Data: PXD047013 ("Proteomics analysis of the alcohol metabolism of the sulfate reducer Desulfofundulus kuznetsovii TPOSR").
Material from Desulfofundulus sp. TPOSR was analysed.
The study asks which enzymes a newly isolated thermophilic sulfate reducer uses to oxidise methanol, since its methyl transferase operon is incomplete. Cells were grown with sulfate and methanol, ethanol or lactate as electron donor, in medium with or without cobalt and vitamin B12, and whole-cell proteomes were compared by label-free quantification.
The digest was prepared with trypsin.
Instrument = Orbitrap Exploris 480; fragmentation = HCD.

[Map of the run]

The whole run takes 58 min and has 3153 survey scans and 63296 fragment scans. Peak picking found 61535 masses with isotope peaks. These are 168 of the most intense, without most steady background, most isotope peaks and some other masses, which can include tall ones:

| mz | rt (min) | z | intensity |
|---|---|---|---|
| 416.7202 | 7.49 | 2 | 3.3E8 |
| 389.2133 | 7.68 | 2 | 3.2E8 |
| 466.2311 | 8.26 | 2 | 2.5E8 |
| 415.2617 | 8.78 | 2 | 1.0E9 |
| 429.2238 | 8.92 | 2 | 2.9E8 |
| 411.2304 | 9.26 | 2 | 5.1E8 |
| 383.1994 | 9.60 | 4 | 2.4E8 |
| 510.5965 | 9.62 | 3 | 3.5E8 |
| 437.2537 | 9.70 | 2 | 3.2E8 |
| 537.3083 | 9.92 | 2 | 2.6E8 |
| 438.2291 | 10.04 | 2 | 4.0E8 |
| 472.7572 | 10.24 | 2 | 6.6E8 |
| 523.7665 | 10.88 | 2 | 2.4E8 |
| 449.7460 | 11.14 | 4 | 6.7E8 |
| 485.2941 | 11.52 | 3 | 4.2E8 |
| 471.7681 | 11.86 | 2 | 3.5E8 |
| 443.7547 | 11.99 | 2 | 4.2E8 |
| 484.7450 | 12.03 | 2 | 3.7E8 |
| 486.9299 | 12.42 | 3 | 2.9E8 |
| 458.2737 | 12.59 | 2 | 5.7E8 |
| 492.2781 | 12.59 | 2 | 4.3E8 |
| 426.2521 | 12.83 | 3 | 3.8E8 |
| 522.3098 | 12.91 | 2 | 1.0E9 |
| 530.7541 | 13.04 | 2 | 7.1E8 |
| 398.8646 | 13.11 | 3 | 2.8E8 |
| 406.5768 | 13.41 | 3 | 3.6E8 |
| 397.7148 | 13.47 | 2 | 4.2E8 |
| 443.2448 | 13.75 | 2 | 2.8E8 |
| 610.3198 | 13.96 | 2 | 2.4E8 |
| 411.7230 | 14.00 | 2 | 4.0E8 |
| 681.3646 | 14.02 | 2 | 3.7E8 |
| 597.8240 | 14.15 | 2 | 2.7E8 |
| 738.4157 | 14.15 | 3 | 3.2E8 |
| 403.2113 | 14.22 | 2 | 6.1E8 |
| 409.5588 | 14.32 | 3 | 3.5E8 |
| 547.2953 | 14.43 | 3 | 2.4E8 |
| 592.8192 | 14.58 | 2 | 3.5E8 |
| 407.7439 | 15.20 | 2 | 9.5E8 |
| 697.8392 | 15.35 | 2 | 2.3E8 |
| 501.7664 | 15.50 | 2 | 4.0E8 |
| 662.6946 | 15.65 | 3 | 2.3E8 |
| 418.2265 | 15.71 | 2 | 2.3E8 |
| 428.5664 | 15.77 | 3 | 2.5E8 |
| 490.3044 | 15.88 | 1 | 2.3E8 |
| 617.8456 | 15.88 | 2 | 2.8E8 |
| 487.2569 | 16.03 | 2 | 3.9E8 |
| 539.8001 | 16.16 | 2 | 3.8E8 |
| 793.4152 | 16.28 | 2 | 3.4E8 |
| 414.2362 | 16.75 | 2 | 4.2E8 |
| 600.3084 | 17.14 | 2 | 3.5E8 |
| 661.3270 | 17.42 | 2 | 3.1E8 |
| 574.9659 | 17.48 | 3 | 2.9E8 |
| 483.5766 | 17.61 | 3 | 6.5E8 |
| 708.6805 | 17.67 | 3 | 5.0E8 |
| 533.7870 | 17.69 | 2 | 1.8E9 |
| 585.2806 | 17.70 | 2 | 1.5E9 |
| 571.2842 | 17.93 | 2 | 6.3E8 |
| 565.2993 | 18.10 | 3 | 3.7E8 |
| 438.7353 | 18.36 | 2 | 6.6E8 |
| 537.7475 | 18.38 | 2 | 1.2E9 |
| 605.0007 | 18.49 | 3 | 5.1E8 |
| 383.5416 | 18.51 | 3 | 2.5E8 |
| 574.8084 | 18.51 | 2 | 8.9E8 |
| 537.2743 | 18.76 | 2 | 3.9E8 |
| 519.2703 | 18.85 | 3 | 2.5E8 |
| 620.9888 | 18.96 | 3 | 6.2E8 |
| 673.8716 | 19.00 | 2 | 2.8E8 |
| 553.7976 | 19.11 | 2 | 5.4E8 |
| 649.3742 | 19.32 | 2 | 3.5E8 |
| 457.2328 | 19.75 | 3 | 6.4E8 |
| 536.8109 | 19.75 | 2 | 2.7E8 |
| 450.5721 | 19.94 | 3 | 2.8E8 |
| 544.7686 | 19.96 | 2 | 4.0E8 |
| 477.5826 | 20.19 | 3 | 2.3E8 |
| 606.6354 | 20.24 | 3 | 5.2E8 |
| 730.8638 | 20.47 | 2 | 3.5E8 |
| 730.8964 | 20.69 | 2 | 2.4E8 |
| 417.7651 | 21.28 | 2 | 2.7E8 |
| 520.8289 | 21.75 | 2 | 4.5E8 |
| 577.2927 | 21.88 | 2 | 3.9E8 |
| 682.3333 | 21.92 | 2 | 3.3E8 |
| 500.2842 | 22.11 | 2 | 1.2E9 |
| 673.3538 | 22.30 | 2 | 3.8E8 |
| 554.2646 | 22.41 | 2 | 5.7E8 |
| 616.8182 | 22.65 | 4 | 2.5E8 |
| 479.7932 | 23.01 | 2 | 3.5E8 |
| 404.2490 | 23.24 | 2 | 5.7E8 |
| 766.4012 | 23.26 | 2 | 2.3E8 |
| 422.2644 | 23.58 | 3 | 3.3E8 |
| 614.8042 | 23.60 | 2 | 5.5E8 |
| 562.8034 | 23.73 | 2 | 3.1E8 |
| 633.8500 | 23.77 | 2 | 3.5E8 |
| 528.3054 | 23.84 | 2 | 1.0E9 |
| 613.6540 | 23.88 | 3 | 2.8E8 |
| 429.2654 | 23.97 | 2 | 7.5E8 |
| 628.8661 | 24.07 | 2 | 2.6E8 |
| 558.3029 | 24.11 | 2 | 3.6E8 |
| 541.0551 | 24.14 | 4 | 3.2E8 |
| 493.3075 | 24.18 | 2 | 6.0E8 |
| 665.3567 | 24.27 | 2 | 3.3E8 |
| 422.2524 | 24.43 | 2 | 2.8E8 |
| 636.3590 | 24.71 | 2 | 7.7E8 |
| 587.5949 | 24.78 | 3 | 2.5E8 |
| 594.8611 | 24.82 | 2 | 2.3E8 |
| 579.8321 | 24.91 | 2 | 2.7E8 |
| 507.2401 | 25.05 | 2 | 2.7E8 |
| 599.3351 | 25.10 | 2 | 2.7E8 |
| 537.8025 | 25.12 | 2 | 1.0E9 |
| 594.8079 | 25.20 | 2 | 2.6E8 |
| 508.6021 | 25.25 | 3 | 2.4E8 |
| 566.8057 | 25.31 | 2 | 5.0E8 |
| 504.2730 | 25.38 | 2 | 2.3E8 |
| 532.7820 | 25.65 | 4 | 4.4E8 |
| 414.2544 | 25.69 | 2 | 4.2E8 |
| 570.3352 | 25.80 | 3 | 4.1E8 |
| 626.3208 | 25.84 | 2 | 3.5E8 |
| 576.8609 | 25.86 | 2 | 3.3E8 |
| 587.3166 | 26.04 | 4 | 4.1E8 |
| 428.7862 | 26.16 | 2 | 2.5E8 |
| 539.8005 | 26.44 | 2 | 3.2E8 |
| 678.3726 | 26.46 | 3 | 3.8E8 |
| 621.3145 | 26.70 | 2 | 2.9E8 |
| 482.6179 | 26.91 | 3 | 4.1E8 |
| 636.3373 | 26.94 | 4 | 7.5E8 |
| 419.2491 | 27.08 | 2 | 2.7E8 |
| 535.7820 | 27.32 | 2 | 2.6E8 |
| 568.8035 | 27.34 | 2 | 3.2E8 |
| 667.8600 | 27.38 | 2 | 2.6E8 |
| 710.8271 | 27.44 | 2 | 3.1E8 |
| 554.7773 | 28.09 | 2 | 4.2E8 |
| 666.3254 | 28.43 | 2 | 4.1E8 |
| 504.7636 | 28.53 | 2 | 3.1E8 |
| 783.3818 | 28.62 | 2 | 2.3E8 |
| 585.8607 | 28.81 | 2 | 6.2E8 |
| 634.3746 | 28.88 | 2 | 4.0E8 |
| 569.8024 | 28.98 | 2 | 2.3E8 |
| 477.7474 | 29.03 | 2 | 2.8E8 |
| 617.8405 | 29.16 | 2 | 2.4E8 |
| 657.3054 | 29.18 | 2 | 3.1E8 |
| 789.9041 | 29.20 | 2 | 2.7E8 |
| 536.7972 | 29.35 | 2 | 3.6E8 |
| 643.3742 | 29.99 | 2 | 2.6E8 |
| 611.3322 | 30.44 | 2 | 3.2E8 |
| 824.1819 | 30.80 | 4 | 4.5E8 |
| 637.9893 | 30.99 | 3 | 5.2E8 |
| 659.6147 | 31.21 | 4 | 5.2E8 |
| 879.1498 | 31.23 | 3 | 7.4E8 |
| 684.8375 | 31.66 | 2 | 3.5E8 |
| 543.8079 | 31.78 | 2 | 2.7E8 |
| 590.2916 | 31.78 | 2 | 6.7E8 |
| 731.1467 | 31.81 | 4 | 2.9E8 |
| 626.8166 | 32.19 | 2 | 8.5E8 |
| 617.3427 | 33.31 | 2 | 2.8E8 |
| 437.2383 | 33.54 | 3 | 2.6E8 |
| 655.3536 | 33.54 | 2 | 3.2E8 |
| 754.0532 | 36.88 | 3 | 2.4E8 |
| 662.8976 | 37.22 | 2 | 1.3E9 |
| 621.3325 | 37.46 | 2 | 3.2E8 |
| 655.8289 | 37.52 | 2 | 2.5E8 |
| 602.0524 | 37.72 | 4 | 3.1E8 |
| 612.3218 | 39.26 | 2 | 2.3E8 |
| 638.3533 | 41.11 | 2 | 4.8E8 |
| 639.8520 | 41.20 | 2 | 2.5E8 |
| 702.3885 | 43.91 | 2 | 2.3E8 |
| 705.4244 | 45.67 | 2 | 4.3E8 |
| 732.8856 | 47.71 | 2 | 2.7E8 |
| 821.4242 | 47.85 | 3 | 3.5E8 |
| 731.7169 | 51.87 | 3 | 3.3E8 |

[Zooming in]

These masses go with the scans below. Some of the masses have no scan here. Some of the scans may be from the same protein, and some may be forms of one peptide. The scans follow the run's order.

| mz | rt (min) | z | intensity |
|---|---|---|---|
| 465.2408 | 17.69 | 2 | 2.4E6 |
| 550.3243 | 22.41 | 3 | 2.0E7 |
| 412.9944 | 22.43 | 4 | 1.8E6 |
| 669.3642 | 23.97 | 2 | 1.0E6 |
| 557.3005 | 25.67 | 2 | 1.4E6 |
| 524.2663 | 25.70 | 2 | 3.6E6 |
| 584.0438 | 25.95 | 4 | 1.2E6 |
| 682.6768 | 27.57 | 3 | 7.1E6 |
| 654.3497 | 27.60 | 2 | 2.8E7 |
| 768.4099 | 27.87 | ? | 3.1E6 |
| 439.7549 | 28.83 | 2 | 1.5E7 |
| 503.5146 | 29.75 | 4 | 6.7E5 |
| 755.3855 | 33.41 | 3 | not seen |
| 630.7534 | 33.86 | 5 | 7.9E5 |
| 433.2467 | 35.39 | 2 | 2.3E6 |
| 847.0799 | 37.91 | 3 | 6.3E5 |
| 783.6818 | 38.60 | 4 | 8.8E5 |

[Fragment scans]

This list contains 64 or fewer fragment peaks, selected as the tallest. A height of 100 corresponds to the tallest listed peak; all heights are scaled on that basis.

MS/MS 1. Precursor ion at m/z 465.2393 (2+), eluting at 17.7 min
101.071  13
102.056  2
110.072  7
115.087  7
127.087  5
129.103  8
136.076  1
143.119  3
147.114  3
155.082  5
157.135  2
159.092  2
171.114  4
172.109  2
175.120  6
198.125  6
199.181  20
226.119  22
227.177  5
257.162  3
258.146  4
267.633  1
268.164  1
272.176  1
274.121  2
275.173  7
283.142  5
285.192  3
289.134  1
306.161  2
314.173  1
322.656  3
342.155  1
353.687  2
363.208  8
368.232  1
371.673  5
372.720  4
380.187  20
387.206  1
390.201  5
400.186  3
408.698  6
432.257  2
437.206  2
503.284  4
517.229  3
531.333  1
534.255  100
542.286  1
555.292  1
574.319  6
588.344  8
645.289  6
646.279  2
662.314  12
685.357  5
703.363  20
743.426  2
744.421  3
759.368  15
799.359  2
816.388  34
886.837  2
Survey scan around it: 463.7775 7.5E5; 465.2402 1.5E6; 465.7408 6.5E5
Putative peptide: IGPQPMMR
How sure: secure
Protein: Ferredoxin--NADP+ reductase (SAMN02745219_02205, A0A1M6I5J4, Desulfofundulus thermosubterraneus)
Labelled peaks: 175.120 -> y1, 306.161 -> y2, 437.206 -> y3, 534.255 -> y4, 267.633 -> y4++, 662.314 -> y5, 759.368 -> y6, 380.187 -> y6++, 816.388 -> y7, 408.698 -> y7++, 171.114 -> b2, 268.164 -> b3, 289.134 -> y2-NH3, 517.229 -> y4-NH3, 645.289 -> y5-NH3, 371.673 -> y6-NH3++, 799.359 -> y7-NH3, 400.186 -> y7-NH3++, 143.119 -> a2, 127.087 -> int(GP-CO), 155.082 -> int(GP), 198.125 -> int(PQ-CO), 226.119 -> int(PQ), 283.142 -> int(GPQ), 101.071 -> immonium Q

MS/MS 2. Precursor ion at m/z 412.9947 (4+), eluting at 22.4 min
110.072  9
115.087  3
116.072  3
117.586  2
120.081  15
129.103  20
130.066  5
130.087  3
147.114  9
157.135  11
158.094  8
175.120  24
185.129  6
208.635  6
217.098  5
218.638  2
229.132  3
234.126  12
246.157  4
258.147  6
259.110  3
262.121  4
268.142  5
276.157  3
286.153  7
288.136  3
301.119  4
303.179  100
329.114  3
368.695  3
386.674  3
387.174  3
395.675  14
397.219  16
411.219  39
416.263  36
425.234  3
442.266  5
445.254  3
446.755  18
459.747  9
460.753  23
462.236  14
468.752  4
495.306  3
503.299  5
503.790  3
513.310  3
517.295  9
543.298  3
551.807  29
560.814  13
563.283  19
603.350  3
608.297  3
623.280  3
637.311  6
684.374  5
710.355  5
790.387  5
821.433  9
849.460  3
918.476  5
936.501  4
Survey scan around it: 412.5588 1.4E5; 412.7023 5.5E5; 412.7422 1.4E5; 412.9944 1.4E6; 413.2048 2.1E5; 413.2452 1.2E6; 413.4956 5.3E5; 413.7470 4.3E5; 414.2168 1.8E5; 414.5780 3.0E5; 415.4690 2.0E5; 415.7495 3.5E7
Putative peptide: ALKEAGNHVISIIGAR
How sure: secure
Protein: Ferredoxin--NADP+ reductase (SAMN02745219_02205, A0A1M6I5J4, Desulfofundulus thermosubterraneus)
Labelled peaks: 175.120 -> y1, 246.157 -> y2, 303.179 -> y3, 416.263 -> y4, 208.635 -> y4++, 185.129 -> b2, 442.266 -> b4, 513.310 -> b5, 684.374 -> b7, 821.433 -> b8, 411.219 -> b8++, 460.753 -> b9++, 517.295 -> b10++, 560.814 -> b11++, 158.094 -> y1-NH3, 229.132 -> y2-NH3, 286.153 -> y3-NH3, 551.807 -> b11-H2O++, 157.135 -> a2, 258.147 -> int(KE), 110.072 -> immonium H

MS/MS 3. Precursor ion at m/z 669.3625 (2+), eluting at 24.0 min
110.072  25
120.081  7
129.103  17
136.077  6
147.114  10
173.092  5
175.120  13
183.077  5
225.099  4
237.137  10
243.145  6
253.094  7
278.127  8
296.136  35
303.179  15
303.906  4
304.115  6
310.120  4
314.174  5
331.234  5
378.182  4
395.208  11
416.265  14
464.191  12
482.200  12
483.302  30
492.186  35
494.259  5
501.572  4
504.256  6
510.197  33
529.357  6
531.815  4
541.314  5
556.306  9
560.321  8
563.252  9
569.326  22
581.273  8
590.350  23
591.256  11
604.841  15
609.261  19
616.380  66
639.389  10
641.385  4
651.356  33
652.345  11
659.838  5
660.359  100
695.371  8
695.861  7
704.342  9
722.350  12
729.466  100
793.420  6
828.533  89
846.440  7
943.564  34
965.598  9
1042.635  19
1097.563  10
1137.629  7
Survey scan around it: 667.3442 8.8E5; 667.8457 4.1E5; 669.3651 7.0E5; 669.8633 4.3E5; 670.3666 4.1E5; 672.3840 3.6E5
Against scan 2, the neutral mass is about 311.24 Da lighter. The peaks in common include scan 2's y1, y3 and y4. Moved by the same mass: that scan's b8 to 510.197 (b5 here).
Putative peptide: EAGN[+0.9840]HVISIIGAR
How sure: secure
Protein: Ferredoxin--NADP+ reductase (SAMN02745219_02205, A0A1M6I5J4, Desulfofundulus thermosubterraneus)
Labelled peaks: 175.120 -> y1, 303.179 -> y3, 416.265 -> y4, 616.380 -> y6, 729.466 -> y7, 828.533 -> y8, 965.598 -> y9, 483.302 -> y9++, 1137.629 -> y11, 569.326 -> y11++, 604.841 -> y12++, 510.197 -> b5, 609.261 -> b6, 722.350 -> b7, 531.815 -> y10-H2O++, 560.321 -> y11-H2O++, 183.077 -> b2-H2O, 492.186 -> b5-H2O, 591.256 -> b6-H2O, 296.136 -> b6-H2O++, 704.342 -> b7-H2O, 173.092 -> a2, 482.200 -> a5, 581.273 -> a6, 660.359 -> precursor-H2O++, 225.099 -> int(N[+0.9840]H-CO), 237.137 -> int(HV), 253.094 -> int(N[+0.9840]H), 110.072 -> immonium H

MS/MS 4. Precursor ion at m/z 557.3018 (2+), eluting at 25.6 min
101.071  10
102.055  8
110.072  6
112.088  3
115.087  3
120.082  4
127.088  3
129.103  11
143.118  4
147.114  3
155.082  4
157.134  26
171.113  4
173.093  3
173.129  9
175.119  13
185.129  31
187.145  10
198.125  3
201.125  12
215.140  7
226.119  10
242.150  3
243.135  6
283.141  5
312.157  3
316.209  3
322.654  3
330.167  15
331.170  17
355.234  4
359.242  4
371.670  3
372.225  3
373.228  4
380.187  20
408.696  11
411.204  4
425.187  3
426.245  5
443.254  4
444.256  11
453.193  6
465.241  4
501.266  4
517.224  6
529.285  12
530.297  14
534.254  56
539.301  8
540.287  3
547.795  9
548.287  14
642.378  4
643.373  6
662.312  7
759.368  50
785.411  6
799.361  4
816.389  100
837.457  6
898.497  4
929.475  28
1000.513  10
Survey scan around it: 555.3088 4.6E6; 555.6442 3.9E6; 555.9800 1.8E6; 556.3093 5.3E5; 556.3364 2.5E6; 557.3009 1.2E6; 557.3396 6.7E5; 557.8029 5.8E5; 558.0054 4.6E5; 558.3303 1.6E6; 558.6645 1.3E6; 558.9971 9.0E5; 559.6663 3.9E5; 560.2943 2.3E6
Compared with scan 1, this peptide measures about 184.12 Da heavier. The peaks in common include scan 1's y1, y4, y5, y6, y6++, y7 and y7++. Shifted by that mass: that scan's b2 to 355.234 (b4 here).
Putative peptide: LAIGPQPMMR
How sure: secure
Protein: Ferredoxin--NADP+ reductase (SAMN02745219_02205, A0A1M6I5J4, Desulfofundulus thermosubterraneus)
Labelled peaks: 175.119 -> y1, 534.254 -> y4, 662.312 -> y5, 759.368 -> y6, 380.187 -> y6++, 816.389 -> y7, 408.696 -> y7++, 929.475 -> y8, 465.241 -> y8++, 1000.513 -> y9, 185.129 -> b2, 355.234 -> b4, 517.224 -> y4-NH3, 371.670 -> y6-NH3++, 799.361 -> y7-NH3, 157.134 -> a2, 127.088 -> int(GP-CO), 143.118 -> int(IG-CO), 155.082 -> int(GP), 171.113 -> int(IG), 198.125 -> int(PQ-CO), 226.119 -> int(PQ), 242.150 -> int(AIG), 283.141 -> int(GPQ), 101.071 -> immonium Q, 112.088 -> immonium R-NH3

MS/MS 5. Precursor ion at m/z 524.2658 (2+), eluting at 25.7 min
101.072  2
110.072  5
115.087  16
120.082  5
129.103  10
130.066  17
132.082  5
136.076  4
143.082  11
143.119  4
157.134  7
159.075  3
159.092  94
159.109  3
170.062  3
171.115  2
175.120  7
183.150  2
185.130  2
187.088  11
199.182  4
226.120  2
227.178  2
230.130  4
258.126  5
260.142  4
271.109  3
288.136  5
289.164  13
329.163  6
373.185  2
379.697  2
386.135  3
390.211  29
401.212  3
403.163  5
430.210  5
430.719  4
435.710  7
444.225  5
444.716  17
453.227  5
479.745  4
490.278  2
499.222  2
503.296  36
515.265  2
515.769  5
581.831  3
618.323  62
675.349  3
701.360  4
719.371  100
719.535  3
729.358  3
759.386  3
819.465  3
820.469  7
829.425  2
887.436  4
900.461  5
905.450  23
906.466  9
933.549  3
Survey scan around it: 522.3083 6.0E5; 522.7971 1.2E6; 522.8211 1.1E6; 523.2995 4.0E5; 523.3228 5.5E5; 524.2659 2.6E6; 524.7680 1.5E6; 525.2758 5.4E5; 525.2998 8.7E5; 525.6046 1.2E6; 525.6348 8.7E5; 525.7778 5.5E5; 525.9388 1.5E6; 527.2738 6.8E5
Putative peptide: AAWTDITGGR
How sure: secure
Protein: Penicillin-binding protein 1A (SAMN02745219_01368, A0A1M6F5J0, Desulfofundulus thermosubterraneus)
Labelled peaks: 175.120 -> y1, 289.164 -> y3, 390.211 -> y4, 503.296 -> y5, 618.323 -> y6, 719.371 -> y7, 905.450 -> y8, 453.227 -> y8++, 143.082 -> b2, 329.163 -> b3, 430.210 -> b4, 373.185 -> y4-NH3, 701.360 -> y7-H2O, 887.436 -> y8-H2O, 444.225 -> y8-H2O++, 444.716 -> y8-NH3++, 479.745 -> y9-H2O++, 115.087 -> a2, 515.265 -> precursor-H2O++, 159.075 -> int(TG), 230.130 -> int(AW-CO), 258.126 -> int(AW), 260.142 -> int(WT-CO), 288.136 -> int(WT), 403.163 -> int(WTD), 159.092 -> immonium W

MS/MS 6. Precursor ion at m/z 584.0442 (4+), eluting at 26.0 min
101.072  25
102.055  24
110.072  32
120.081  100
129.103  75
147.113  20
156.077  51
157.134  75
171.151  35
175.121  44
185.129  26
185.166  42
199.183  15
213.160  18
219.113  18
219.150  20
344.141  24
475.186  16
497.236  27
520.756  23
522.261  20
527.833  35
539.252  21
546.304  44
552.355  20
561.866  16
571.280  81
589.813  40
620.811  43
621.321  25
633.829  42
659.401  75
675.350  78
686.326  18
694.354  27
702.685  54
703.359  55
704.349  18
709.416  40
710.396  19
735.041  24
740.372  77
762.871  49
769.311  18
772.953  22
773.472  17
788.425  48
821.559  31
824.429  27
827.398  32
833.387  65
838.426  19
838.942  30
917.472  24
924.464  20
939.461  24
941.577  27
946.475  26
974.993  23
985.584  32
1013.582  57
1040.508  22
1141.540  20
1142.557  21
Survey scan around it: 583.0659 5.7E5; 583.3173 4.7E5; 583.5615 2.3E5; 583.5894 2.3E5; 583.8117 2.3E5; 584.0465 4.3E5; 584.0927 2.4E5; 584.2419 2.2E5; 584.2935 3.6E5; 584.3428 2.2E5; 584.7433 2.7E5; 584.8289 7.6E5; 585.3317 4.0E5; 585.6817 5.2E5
Putative peptide: MRE[+14.0157]VSSELFVTTDDGSYVRK
How sure: outside chance
Other contenders: MR[+14.0157]EVSSELFVTTDDGSYVRK (outside chance)
Positional isomers that this scan does not fully resolve.
Protein: Ferredoxin--NADP+ reductase (SAMN02745219_02205, A0A1M6I5J4, Desulfofundulus thermosubterraneus), if the peptide is right
Labelled peaks, taking the likeliest candidate: 147.113 -> y1, 709.416 -> y6, 824.429 -> y7, 939.461 -> y8, 1040.508 -> y9, 520.756 -> y9++, 1141.540 -> y10, 571.280 -> y10++, 620.811 -> y11++, 694.354 -> y12++, 704.349 -> b6, 833.387 -> b7, 946.475 -> b8, 129.103 -> y1-H2O, 686.326 -> b6-H2O, 102.055 -> immonium E, 120.081 -> immonium F

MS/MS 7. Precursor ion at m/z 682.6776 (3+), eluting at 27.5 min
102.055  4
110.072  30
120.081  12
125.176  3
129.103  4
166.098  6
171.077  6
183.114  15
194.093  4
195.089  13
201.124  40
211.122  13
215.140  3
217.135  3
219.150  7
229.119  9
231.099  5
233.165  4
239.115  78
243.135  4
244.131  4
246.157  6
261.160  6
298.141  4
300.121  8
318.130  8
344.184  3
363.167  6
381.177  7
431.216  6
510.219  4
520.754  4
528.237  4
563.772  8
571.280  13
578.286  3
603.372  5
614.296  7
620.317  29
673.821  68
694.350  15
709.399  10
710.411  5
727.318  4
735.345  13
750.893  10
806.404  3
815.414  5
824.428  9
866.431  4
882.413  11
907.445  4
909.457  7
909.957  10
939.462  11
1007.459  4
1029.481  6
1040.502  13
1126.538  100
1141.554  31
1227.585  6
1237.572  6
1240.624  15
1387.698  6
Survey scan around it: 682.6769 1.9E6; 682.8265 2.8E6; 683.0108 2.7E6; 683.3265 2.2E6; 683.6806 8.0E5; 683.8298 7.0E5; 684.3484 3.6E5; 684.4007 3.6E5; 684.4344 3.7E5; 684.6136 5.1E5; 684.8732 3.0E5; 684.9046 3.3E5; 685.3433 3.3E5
Putative peptide: EVSSE[+14.0157]LFVTTDDGSYVRK
How sure: uncertain
Other contenders: E[+14.0157]VSSELFVTTDDGSYVRK (outside chance)
Positional isomers that this scan does not fully resolve.
Protein: Ferredoxin--NADP+ reductase (SAMN02745219_02205, A0A1M6I5J4, Desulfofundulus thermosubterraneus), if the peptide is right
Labelled peaks, taking the likeliest candidate: 709.399 -> y6, 824.428 -> y7, 939.462 -> y8, 1040.502 -> y9, 520.754 -> y9++, 1141.554 -> y10, 571.280 -> y10++, 1240.624 -> y11, 1387.698 -> y12, 694.350 -> y12++, 750.893 -> y13++, 909.457 -> y16++, 229.119 -> b2, 806.404 -> b7, 129.103 -> y1-H2O, 298.141 -> b3-H2O, 528.237 -> b5-H2O, 102.055 -> a1, 201.124 -> a2, 300.121 -> int(SSE[+14.0157]-H2O), 318.130 -> int(SSE[+14.0157]), 344.184 -> int(SE[+14.0157]L), 431.216 -> int(SSE[+14.0157]L), 120.081 -> immonium F, 909.957 -> y16++ M+1

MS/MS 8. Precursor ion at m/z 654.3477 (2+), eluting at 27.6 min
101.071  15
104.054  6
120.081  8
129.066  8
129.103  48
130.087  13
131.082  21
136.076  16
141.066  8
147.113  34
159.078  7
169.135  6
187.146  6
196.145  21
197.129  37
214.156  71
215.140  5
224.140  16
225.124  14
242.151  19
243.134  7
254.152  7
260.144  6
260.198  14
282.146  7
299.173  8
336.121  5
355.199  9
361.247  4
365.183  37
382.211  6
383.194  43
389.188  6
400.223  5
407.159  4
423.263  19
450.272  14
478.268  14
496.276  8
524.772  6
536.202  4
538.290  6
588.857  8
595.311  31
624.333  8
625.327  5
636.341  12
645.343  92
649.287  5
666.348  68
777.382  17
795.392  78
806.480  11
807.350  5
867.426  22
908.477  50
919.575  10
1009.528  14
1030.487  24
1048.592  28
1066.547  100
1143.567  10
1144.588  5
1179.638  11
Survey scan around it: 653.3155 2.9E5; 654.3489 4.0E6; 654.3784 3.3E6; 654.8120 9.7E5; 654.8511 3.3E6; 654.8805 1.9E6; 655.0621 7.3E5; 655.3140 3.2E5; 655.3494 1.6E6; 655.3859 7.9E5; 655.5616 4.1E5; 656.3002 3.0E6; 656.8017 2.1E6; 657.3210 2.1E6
Putative peptide: QLGTLEAGDYIK
How sure: secure
Protein: Ferredoxin--NADP+ reductase (SAMN02745219_02205, A0A1M6I5J4, Desulfofundulus thermosubterraneus)
Labelled peaks: 147.113 -> y1, 260.198 -> y2, 423.263 -> y3, 538.290 -> y4, 595.311 -> y5, 666.348 -> y6, 795.392 -> y7, 908.477 -> y8, 1009.528 -> y9, 1066.547 -> y10, 1179.638 -> y11, 242.151 -> b2, 299.173 -> b3, 400.223 -> b4, 129.103 -> y1-H2O, 130.087 -> y1-NH3, 777.382 -> y7-H2O, 524.772 -> y10-H2O++, 224.140 -> b2-H2O, 225.124 -> b2-NH3, 282.146 -> b3-NH3, 382.211 -> b4-H2O, 383.194 -> b4-NH3, 496.276 -> b5-NH3, 624.333 -> b6-H2O, 625.327 -> b6-NH3, 867.426 -> b9-H2O, 1030.487 -> b10-H2O, 1143.567 -> b11-H2O, 101.071 -> a1, 214.156 -> a2, 645.343 -> precursor-H2O++, 129.066 -> int(AG), 131.082 -> int(GT-CO), 141.066 -> int(GT-H2O), 159.078 -> int(GT), 187.146 -> int(TL-CO), 197.129 -> int(TL-H2O), 215.140 -> int(TL), 243.134 -> int(LE), 336.121 -> int(GDY), 407.159 -> int(AGDY), 136.076 -> immonium Y

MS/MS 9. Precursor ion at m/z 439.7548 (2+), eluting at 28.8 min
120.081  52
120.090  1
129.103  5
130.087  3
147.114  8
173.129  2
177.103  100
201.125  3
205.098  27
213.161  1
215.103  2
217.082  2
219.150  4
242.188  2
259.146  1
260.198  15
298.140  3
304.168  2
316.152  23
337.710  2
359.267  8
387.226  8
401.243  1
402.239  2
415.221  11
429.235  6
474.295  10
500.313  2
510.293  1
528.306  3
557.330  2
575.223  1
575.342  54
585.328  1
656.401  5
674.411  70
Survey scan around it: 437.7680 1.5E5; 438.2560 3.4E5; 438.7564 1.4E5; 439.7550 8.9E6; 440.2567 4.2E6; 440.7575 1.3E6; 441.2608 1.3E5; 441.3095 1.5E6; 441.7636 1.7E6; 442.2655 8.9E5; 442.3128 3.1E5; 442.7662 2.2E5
Putative peptide: GFVTDVLK
How sure: secure
Protein: Ferredoxin--NADP+ reductase (SAMN02745219_02205, A0A1M6I5J4, Desulfofundulus thermosubterraneus)
Labelled peaks: 147.114 -> y1, 260.198 -> y2, 359.267 -> y3, 474.295 -> y4, 575.342 -> y5, 674.411 -> y6, 337.710 -> y6++, 205.098 -> b2, 304.168 -> b3, 129.103 -> y1-H2O, 130.087 -> y1-NH3, 242.188 -> y2-H2O, 557.330 -> y5-H2O, 656.401 -> y6-H2O, 402.239 -> y7-H2O++, 177.103 -> a2, 173.129 -> int(VT-CO), 201.125 -> int(VT), 213.161 -> int(VL), 215.103 -> int(DV), 217.082 -> int(TD), 298.140 -> int(VTD-H2O), 316.152 -> int(VTD), 415.221 -> int(VTDV), 429.235 -> int(TDVL), 120.081 -> immonium F

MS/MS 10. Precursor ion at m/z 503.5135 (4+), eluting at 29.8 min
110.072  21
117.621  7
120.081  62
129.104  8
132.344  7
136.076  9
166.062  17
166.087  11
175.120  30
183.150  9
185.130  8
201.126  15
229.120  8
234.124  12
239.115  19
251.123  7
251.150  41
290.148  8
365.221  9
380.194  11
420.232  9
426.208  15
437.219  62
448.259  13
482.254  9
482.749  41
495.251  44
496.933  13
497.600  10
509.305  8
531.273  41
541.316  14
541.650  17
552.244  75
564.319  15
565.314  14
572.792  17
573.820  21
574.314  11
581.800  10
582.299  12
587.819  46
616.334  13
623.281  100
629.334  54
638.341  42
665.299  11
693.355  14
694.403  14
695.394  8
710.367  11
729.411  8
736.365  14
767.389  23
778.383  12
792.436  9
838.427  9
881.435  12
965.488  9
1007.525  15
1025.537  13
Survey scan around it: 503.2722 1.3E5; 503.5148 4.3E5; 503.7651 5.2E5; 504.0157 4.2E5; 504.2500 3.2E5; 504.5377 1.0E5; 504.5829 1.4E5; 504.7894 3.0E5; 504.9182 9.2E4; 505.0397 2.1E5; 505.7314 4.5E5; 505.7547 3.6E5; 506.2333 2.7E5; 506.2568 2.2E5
Putative peptide: IHEEGERIPLTIADFDR
How sure: secure
Protein: Ferredoxin--NADP+ reductase (SAMN02745219_02205, A0A1M6I5J4, Desulfofundulus thermosubterraneus)
Labelled peaks: 175.120 -> y1, 290.148 -> y2, 437.219 -> y3, 552.244 -> y4, 623.281 -> y5, 736.365 -> y6, 251.150 -> b2, 380.194 -> b3, 426.208 -> b7++, 482.749 -> b8++, 531.273 -> b9++, 587.819 -> b10++, 638.341 -> b11++, 629.334 -> b11-H2O++, 185.130 -> int(IA), 110.072 -> immonium H, 120.081 -> immonium F

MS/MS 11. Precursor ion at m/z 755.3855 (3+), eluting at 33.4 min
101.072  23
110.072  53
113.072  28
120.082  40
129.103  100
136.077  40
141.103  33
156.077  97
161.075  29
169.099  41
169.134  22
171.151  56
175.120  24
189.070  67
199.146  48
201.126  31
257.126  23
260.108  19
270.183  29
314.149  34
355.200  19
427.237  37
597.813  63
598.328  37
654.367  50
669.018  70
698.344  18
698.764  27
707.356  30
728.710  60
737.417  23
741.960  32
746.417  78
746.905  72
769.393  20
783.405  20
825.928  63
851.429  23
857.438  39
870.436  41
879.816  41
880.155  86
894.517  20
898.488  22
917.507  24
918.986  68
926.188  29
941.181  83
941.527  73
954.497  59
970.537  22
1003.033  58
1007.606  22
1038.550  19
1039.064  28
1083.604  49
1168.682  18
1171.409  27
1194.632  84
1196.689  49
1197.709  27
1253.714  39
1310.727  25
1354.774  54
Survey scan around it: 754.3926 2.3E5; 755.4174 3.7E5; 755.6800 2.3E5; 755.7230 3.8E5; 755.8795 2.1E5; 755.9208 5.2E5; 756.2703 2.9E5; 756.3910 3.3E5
Putative peptide: GMAPASVIDDIPVKYGNYTPR
How sure: secure
Protein: Penicillin-binding protein 1A (SAMN02745219_01368, A0A1M6F5J0, Desulfofundulus thermosubterraneus)
Labelled peaks: 175.120 -> y1, 707.356 -> y6, 1194.632 -> y10, 597.813 -> y10++, 654.367 -> y11++, 769.393 -> y13++, 825.928 -> y14++, 918.986 -> y16++, 954.497 -> y17++, 1003.033 -> y18++, 669.018 -> y18+++, 1038.550 -> y19++, 189.070 -> b2, 260.108 -> b3, 161.075 -> a2, 355.200 -> int(PASV), 136.077 -> immonium Y

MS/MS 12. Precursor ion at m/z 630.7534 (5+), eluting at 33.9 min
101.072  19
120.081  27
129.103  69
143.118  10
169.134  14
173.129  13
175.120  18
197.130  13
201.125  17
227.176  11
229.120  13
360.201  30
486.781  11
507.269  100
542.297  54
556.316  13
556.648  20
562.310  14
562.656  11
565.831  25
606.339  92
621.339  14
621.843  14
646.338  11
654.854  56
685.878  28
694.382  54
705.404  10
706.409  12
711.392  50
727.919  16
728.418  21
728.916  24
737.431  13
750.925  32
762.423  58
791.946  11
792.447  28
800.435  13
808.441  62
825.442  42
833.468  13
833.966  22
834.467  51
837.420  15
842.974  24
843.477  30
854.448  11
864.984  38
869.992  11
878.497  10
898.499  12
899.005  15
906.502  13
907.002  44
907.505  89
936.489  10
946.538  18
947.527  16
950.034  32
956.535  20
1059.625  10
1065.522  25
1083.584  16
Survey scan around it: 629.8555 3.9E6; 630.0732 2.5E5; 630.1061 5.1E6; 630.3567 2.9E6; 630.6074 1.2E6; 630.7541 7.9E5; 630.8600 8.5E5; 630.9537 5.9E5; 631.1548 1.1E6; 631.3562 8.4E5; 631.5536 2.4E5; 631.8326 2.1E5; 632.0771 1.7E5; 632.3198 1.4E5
Putative peptide: no peptide assigned
Seems to contain ions of: KIIIVDTTLRDGEQTAGVVFANR [z=4] - 175.120 -> y1, 360.201 -> y3, 507.269 -> y4, 606.339 -> y5, 705.404 -> y6, 762.423 -> y7, 833.468 -> y8

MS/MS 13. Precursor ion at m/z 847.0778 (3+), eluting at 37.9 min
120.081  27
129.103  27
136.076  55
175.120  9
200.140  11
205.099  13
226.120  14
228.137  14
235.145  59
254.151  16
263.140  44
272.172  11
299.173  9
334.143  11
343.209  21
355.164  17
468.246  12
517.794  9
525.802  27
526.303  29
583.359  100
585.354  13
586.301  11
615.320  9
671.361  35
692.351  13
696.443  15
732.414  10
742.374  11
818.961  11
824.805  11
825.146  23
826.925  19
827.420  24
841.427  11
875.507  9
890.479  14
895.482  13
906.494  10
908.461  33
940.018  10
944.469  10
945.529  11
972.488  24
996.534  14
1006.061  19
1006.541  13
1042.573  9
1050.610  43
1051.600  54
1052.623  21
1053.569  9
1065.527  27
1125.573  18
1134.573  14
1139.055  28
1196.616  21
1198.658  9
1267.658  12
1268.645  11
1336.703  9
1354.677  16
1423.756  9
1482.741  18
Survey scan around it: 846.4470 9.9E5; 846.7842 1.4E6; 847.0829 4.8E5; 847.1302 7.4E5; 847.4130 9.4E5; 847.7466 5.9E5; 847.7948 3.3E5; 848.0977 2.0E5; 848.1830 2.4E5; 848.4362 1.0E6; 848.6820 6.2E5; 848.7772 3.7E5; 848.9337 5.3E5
Putative peptide: VYFGEGAYGIQSAAETYFNKPAR
How sure: probable
Protein: Penicillin-binding protein 1A (SAMN02745219_01368, A0A1M6F5J0, Desulfofundulus thermosubterraneus)
Labelled peaks: 175.120 -> y1, 343.209 -> y3, 585.354 -> y5, 732.414 -> y6, 895.482 -> y7, 996.534 -> y8, 1125.573 -> y9, 1196.616 -> y10, 1267.658 -> y11, 1354.677 -> y12, 1482.741 -> y13, 826.925 -> y15++, 908.461 -> y16++, 972.488 -> y18++, 1065.527 -> y20++, 1139.055 -> y21++, 263.140 -> b2, 235.145 -> a2, 299.173 -> int(GIQ), 334.143 -> int(FGE), 120.081 -> immonium F, 136.076 -> immonium Y, 827.420 -> y15++ M+1

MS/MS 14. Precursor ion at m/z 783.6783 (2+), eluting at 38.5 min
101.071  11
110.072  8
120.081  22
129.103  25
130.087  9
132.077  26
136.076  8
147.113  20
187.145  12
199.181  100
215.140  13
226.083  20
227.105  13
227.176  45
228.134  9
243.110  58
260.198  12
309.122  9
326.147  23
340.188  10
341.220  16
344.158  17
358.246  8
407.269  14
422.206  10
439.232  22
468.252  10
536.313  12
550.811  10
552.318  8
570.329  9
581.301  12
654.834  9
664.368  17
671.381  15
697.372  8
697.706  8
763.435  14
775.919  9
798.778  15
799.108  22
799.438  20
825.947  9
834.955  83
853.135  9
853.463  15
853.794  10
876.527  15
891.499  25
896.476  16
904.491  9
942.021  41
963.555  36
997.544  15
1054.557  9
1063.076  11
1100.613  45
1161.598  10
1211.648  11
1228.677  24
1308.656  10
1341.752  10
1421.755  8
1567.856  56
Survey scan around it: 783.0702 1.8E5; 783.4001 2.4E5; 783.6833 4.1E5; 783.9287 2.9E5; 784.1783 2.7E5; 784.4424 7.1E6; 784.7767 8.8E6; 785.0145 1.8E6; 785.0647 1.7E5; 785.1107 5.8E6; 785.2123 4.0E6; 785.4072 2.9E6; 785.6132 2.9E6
Putative peptide: no confident match
Seems to contain ions of: IINQTITPEIQHSLVQEFIK [z=3] - 147.113 -> y1, 227.176 -> b2, 260.198 -> y2, 341.220 -> b3, 570.329 -> b5, 664.368 -> y5, 763.435 -> y6, 963.555 -> y8, 1100.613 -> y9, 1341.752 -> y11, 1567.856 -> y13

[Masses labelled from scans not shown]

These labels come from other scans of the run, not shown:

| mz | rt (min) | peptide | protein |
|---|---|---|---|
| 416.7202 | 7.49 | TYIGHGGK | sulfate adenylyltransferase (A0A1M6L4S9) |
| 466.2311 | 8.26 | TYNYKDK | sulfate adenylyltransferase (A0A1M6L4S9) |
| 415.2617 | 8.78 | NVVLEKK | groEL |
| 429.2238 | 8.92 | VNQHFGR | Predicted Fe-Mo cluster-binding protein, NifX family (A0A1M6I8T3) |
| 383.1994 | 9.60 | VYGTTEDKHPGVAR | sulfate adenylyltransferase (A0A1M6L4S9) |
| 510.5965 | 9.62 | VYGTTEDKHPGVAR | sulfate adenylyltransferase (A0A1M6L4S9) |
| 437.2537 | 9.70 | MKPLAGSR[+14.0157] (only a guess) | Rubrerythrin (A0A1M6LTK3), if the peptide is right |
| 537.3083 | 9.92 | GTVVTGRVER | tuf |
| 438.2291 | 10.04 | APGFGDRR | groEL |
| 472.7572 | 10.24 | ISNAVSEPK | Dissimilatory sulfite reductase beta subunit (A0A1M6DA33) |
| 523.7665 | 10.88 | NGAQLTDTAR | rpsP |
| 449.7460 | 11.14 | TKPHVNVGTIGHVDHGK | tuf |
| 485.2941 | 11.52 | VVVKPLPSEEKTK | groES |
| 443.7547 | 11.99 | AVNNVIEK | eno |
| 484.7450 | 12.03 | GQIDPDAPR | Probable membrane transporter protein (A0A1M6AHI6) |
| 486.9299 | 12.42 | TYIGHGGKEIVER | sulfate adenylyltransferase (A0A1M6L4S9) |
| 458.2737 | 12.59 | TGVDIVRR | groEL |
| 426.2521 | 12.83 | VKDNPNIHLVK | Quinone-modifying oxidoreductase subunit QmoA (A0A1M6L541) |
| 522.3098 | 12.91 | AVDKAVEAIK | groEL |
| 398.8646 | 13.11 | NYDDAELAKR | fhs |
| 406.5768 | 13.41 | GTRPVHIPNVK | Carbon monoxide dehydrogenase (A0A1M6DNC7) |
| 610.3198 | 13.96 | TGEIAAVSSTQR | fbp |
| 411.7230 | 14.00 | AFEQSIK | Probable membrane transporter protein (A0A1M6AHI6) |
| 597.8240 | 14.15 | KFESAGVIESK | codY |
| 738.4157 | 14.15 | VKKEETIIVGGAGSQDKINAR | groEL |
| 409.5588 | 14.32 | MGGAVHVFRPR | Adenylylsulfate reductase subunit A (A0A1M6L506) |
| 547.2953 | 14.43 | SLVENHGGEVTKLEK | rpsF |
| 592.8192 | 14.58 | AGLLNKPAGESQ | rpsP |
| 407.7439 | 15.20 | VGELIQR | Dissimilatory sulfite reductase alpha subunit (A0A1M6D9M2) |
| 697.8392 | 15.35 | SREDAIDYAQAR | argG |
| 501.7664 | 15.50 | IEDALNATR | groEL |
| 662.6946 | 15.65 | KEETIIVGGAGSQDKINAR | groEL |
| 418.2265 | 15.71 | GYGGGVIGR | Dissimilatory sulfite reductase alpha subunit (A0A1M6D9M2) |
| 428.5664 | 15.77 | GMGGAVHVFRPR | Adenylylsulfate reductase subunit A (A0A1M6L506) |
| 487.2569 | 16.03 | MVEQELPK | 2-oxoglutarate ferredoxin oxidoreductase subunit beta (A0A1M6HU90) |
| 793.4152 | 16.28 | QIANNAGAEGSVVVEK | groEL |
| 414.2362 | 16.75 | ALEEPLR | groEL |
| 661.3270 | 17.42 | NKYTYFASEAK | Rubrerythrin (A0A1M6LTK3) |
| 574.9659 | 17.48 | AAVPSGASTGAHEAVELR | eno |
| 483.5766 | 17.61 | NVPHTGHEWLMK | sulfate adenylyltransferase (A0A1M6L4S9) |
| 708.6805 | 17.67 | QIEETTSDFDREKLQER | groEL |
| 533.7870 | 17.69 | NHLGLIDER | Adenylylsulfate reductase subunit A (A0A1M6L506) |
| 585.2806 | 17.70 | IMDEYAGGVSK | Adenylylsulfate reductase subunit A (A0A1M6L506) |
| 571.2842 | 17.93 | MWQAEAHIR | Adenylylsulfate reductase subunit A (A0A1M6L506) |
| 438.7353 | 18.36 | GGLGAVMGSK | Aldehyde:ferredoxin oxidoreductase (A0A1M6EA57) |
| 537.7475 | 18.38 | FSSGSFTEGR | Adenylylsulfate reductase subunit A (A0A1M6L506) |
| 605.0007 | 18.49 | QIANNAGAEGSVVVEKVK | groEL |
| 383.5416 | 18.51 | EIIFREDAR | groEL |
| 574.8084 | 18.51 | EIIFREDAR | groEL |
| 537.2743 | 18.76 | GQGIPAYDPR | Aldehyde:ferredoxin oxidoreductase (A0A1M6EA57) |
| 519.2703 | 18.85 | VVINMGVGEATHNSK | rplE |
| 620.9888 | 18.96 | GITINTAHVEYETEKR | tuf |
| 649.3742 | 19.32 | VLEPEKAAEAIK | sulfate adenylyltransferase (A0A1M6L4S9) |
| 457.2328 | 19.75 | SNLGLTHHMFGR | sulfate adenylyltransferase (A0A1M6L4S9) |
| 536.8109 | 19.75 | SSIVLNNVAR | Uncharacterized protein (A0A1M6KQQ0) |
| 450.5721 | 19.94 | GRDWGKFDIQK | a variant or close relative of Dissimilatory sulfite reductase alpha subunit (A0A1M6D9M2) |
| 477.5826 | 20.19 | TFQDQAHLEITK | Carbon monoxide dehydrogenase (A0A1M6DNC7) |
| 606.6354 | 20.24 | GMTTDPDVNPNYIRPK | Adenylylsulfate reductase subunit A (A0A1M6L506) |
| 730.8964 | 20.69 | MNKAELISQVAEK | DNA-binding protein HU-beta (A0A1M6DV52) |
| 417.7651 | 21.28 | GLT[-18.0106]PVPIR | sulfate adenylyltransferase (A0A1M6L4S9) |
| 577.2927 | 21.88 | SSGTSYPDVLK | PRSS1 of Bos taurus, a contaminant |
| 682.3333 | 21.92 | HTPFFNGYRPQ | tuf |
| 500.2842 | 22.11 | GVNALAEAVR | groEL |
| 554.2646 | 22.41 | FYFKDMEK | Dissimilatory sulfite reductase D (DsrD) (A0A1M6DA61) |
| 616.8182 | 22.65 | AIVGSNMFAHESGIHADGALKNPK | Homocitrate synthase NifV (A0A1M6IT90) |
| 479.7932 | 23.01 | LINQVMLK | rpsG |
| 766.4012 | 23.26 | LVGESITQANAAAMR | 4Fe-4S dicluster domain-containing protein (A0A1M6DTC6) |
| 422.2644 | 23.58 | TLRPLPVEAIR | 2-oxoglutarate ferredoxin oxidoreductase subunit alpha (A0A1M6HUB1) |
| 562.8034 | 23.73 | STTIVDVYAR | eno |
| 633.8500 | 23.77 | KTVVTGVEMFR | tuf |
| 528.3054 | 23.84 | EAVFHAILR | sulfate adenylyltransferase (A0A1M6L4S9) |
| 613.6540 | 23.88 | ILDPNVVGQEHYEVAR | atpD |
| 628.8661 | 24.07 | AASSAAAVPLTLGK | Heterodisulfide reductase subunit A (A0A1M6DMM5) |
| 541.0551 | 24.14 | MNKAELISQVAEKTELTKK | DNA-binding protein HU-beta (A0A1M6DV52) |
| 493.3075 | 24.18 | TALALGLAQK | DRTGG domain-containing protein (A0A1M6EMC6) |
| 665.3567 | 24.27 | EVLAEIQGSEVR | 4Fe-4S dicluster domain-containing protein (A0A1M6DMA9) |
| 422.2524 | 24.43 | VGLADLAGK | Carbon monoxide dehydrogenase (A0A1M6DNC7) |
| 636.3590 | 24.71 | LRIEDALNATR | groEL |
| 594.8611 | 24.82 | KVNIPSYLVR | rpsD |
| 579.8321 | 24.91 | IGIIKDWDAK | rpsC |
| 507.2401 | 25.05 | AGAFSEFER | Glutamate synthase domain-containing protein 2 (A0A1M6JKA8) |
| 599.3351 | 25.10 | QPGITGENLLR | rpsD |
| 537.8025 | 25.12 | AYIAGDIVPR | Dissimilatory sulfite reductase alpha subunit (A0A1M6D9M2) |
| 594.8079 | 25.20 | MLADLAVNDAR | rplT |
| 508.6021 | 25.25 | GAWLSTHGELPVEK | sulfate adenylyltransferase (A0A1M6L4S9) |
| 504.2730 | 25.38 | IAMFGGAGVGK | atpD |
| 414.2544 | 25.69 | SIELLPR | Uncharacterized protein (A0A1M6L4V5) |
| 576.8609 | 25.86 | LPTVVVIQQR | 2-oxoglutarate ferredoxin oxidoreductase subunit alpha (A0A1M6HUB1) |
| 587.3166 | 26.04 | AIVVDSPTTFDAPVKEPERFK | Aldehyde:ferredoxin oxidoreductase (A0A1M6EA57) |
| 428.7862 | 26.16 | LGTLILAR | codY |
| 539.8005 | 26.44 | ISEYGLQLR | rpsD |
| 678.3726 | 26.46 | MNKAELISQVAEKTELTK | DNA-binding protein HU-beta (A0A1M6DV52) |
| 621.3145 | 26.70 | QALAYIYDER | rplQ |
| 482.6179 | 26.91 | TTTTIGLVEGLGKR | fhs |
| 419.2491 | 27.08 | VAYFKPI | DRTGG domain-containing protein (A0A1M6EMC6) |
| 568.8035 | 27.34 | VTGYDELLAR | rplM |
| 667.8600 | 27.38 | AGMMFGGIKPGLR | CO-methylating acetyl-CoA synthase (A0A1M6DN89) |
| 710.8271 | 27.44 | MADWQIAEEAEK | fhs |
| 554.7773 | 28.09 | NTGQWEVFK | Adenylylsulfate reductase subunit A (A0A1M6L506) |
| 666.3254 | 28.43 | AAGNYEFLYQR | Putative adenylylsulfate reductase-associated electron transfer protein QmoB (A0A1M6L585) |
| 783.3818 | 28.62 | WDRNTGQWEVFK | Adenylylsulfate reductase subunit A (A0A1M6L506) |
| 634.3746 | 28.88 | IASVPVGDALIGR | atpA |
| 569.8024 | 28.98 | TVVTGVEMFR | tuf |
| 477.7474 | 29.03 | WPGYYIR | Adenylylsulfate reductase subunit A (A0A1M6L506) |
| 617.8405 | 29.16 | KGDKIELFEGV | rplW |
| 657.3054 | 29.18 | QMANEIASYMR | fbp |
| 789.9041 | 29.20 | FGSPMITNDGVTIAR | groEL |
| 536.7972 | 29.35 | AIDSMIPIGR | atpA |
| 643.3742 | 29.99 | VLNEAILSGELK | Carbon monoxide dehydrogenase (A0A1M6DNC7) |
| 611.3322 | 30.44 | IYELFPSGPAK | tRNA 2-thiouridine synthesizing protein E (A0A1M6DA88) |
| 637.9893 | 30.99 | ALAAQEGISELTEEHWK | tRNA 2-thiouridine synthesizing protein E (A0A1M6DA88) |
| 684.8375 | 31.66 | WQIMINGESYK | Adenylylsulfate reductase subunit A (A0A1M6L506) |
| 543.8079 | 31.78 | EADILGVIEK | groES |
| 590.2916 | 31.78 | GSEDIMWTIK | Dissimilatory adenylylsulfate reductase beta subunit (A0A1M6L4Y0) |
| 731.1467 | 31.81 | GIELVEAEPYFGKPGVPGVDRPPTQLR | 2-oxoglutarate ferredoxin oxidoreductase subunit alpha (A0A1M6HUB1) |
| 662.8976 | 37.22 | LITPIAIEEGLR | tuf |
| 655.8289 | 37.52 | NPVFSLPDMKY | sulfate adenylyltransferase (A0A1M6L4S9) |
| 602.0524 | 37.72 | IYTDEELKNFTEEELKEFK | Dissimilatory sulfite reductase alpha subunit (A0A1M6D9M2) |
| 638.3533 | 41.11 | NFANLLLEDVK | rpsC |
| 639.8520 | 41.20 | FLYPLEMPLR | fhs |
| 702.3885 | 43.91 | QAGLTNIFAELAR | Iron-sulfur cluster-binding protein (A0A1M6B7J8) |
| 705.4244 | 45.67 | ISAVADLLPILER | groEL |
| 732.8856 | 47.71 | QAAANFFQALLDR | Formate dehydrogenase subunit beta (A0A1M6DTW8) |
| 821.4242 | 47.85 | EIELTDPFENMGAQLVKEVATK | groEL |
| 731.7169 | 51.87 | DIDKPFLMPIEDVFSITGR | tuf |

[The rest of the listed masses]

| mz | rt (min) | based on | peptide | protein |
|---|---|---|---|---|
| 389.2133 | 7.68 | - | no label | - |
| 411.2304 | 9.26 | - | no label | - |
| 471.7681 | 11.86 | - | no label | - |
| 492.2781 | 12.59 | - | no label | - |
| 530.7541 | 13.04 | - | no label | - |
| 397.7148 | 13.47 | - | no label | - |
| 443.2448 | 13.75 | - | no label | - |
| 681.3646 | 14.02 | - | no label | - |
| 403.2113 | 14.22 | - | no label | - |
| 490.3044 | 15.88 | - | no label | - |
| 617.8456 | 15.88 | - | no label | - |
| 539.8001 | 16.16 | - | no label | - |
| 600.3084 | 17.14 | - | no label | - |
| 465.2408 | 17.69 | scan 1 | IGPQPMMR | Ferredoxin--NADP+ reductase (A0A1M6I5J4) |
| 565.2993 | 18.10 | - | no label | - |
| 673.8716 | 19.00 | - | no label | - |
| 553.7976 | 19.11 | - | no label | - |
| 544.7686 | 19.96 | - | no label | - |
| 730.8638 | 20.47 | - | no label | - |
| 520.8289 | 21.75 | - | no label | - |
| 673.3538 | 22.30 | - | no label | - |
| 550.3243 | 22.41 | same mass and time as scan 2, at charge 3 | ALKEAGNHVISIIGAR | Ferredoxin--NADP+ reductase (A0A1M6I5J4) |
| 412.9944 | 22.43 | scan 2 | ALKEAGNHVISIIGAR | Ferredoxin--NADP+ reductase (A0A1M6I5J4) |
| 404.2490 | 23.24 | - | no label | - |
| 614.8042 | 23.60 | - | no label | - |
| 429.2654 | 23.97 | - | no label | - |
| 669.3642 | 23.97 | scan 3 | EAGN[+0.9840]HVISIIGAR | Ferredoxin--NADP+ reductase (A0A1M6I5J4) |
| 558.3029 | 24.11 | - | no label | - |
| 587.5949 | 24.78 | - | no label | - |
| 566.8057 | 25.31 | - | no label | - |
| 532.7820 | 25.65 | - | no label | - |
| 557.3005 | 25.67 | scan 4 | LAIGPQPMMR | Ferredoxin--NADP+ reductase (A0A1M6I5J4) |
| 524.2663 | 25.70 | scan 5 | AAWTDITGGR | Penicillin-binding protein 1A (A0A1M6F5J0) |
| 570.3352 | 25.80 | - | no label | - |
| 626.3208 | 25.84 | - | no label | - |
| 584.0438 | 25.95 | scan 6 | MRE[+14.0157]VSSELFVTTDDGSYVRK (only a guess) | Ferredoxin--NADP+ reductase (A0A1M6I5J4), if the peptide is right |
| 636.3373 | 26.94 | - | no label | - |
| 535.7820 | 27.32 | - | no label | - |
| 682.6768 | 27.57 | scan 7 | EVSSE[+14.0157]LFVTTDDGSYVRK (uncertain) | Ferredoxin--NADP+ reductase (A0A1M6I5J4), if the peptide is right |
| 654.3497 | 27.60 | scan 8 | QLGTLEAGDYIK | Ferredoxin--NADP+ reductase (A0A1M6I5J4) |
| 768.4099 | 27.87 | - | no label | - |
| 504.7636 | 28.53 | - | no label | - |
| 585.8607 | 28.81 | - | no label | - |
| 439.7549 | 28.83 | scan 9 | GFVTDVLK | Ferredoxin--NADP+ reductase (A0A1M6I5J4) |
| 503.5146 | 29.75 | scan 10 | IHEEGERIPLTIADFDR | Ferredoxin--NADP+ reductase (A0A1M6I5J4) |
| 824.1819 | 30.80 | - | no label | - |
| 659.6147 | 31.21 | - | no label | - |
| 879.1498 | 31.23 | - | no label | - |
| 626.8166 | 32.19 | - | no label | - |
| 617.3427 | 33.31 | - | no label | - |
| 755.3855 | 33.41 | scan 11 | GMAPASVIDDIPVKYGNYTPR | Penicillin-binding protein 1A (A0A1M6F5J0) |
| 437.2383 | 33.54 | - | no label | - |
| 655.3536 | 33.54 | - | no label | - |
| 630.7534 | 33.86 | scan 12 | no label | - |
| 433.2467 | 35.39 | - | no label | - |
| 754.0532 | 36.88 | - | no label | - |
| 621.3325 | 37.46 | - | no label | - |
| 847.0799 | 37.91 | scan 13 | VYFGEGAYGIQSAAETYFNKPAR | Penicillin-binding protein 1A (A0A1M6F5J0) |
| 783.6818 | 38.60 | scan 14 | no label | - |
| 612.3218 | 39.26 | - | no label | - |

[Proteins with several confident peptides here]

- Scans 1, 2, 3, 4, 8, 9 and 10: 7 peptides of Ferredoxin--NADP+ reductase (SAMN02745219_02205, A0A1M6I5J4, Desulfofundulus thermosubterraneus). These scans cover residues 38-54, 72-83, 119-134, 165-172 and 187-196 of its 283 residues. Scans 6 and 7 may belong here too.
- Scans 5, 11 and 13: 3 peptides of Penicillin-binding protein 1A (SAMN02745219_01368, A0A1M6F5J0, Desulfofundulus thermosubterraneus). These scans cover residues 111-120, 174-196 and 389-409 of its 790 residues.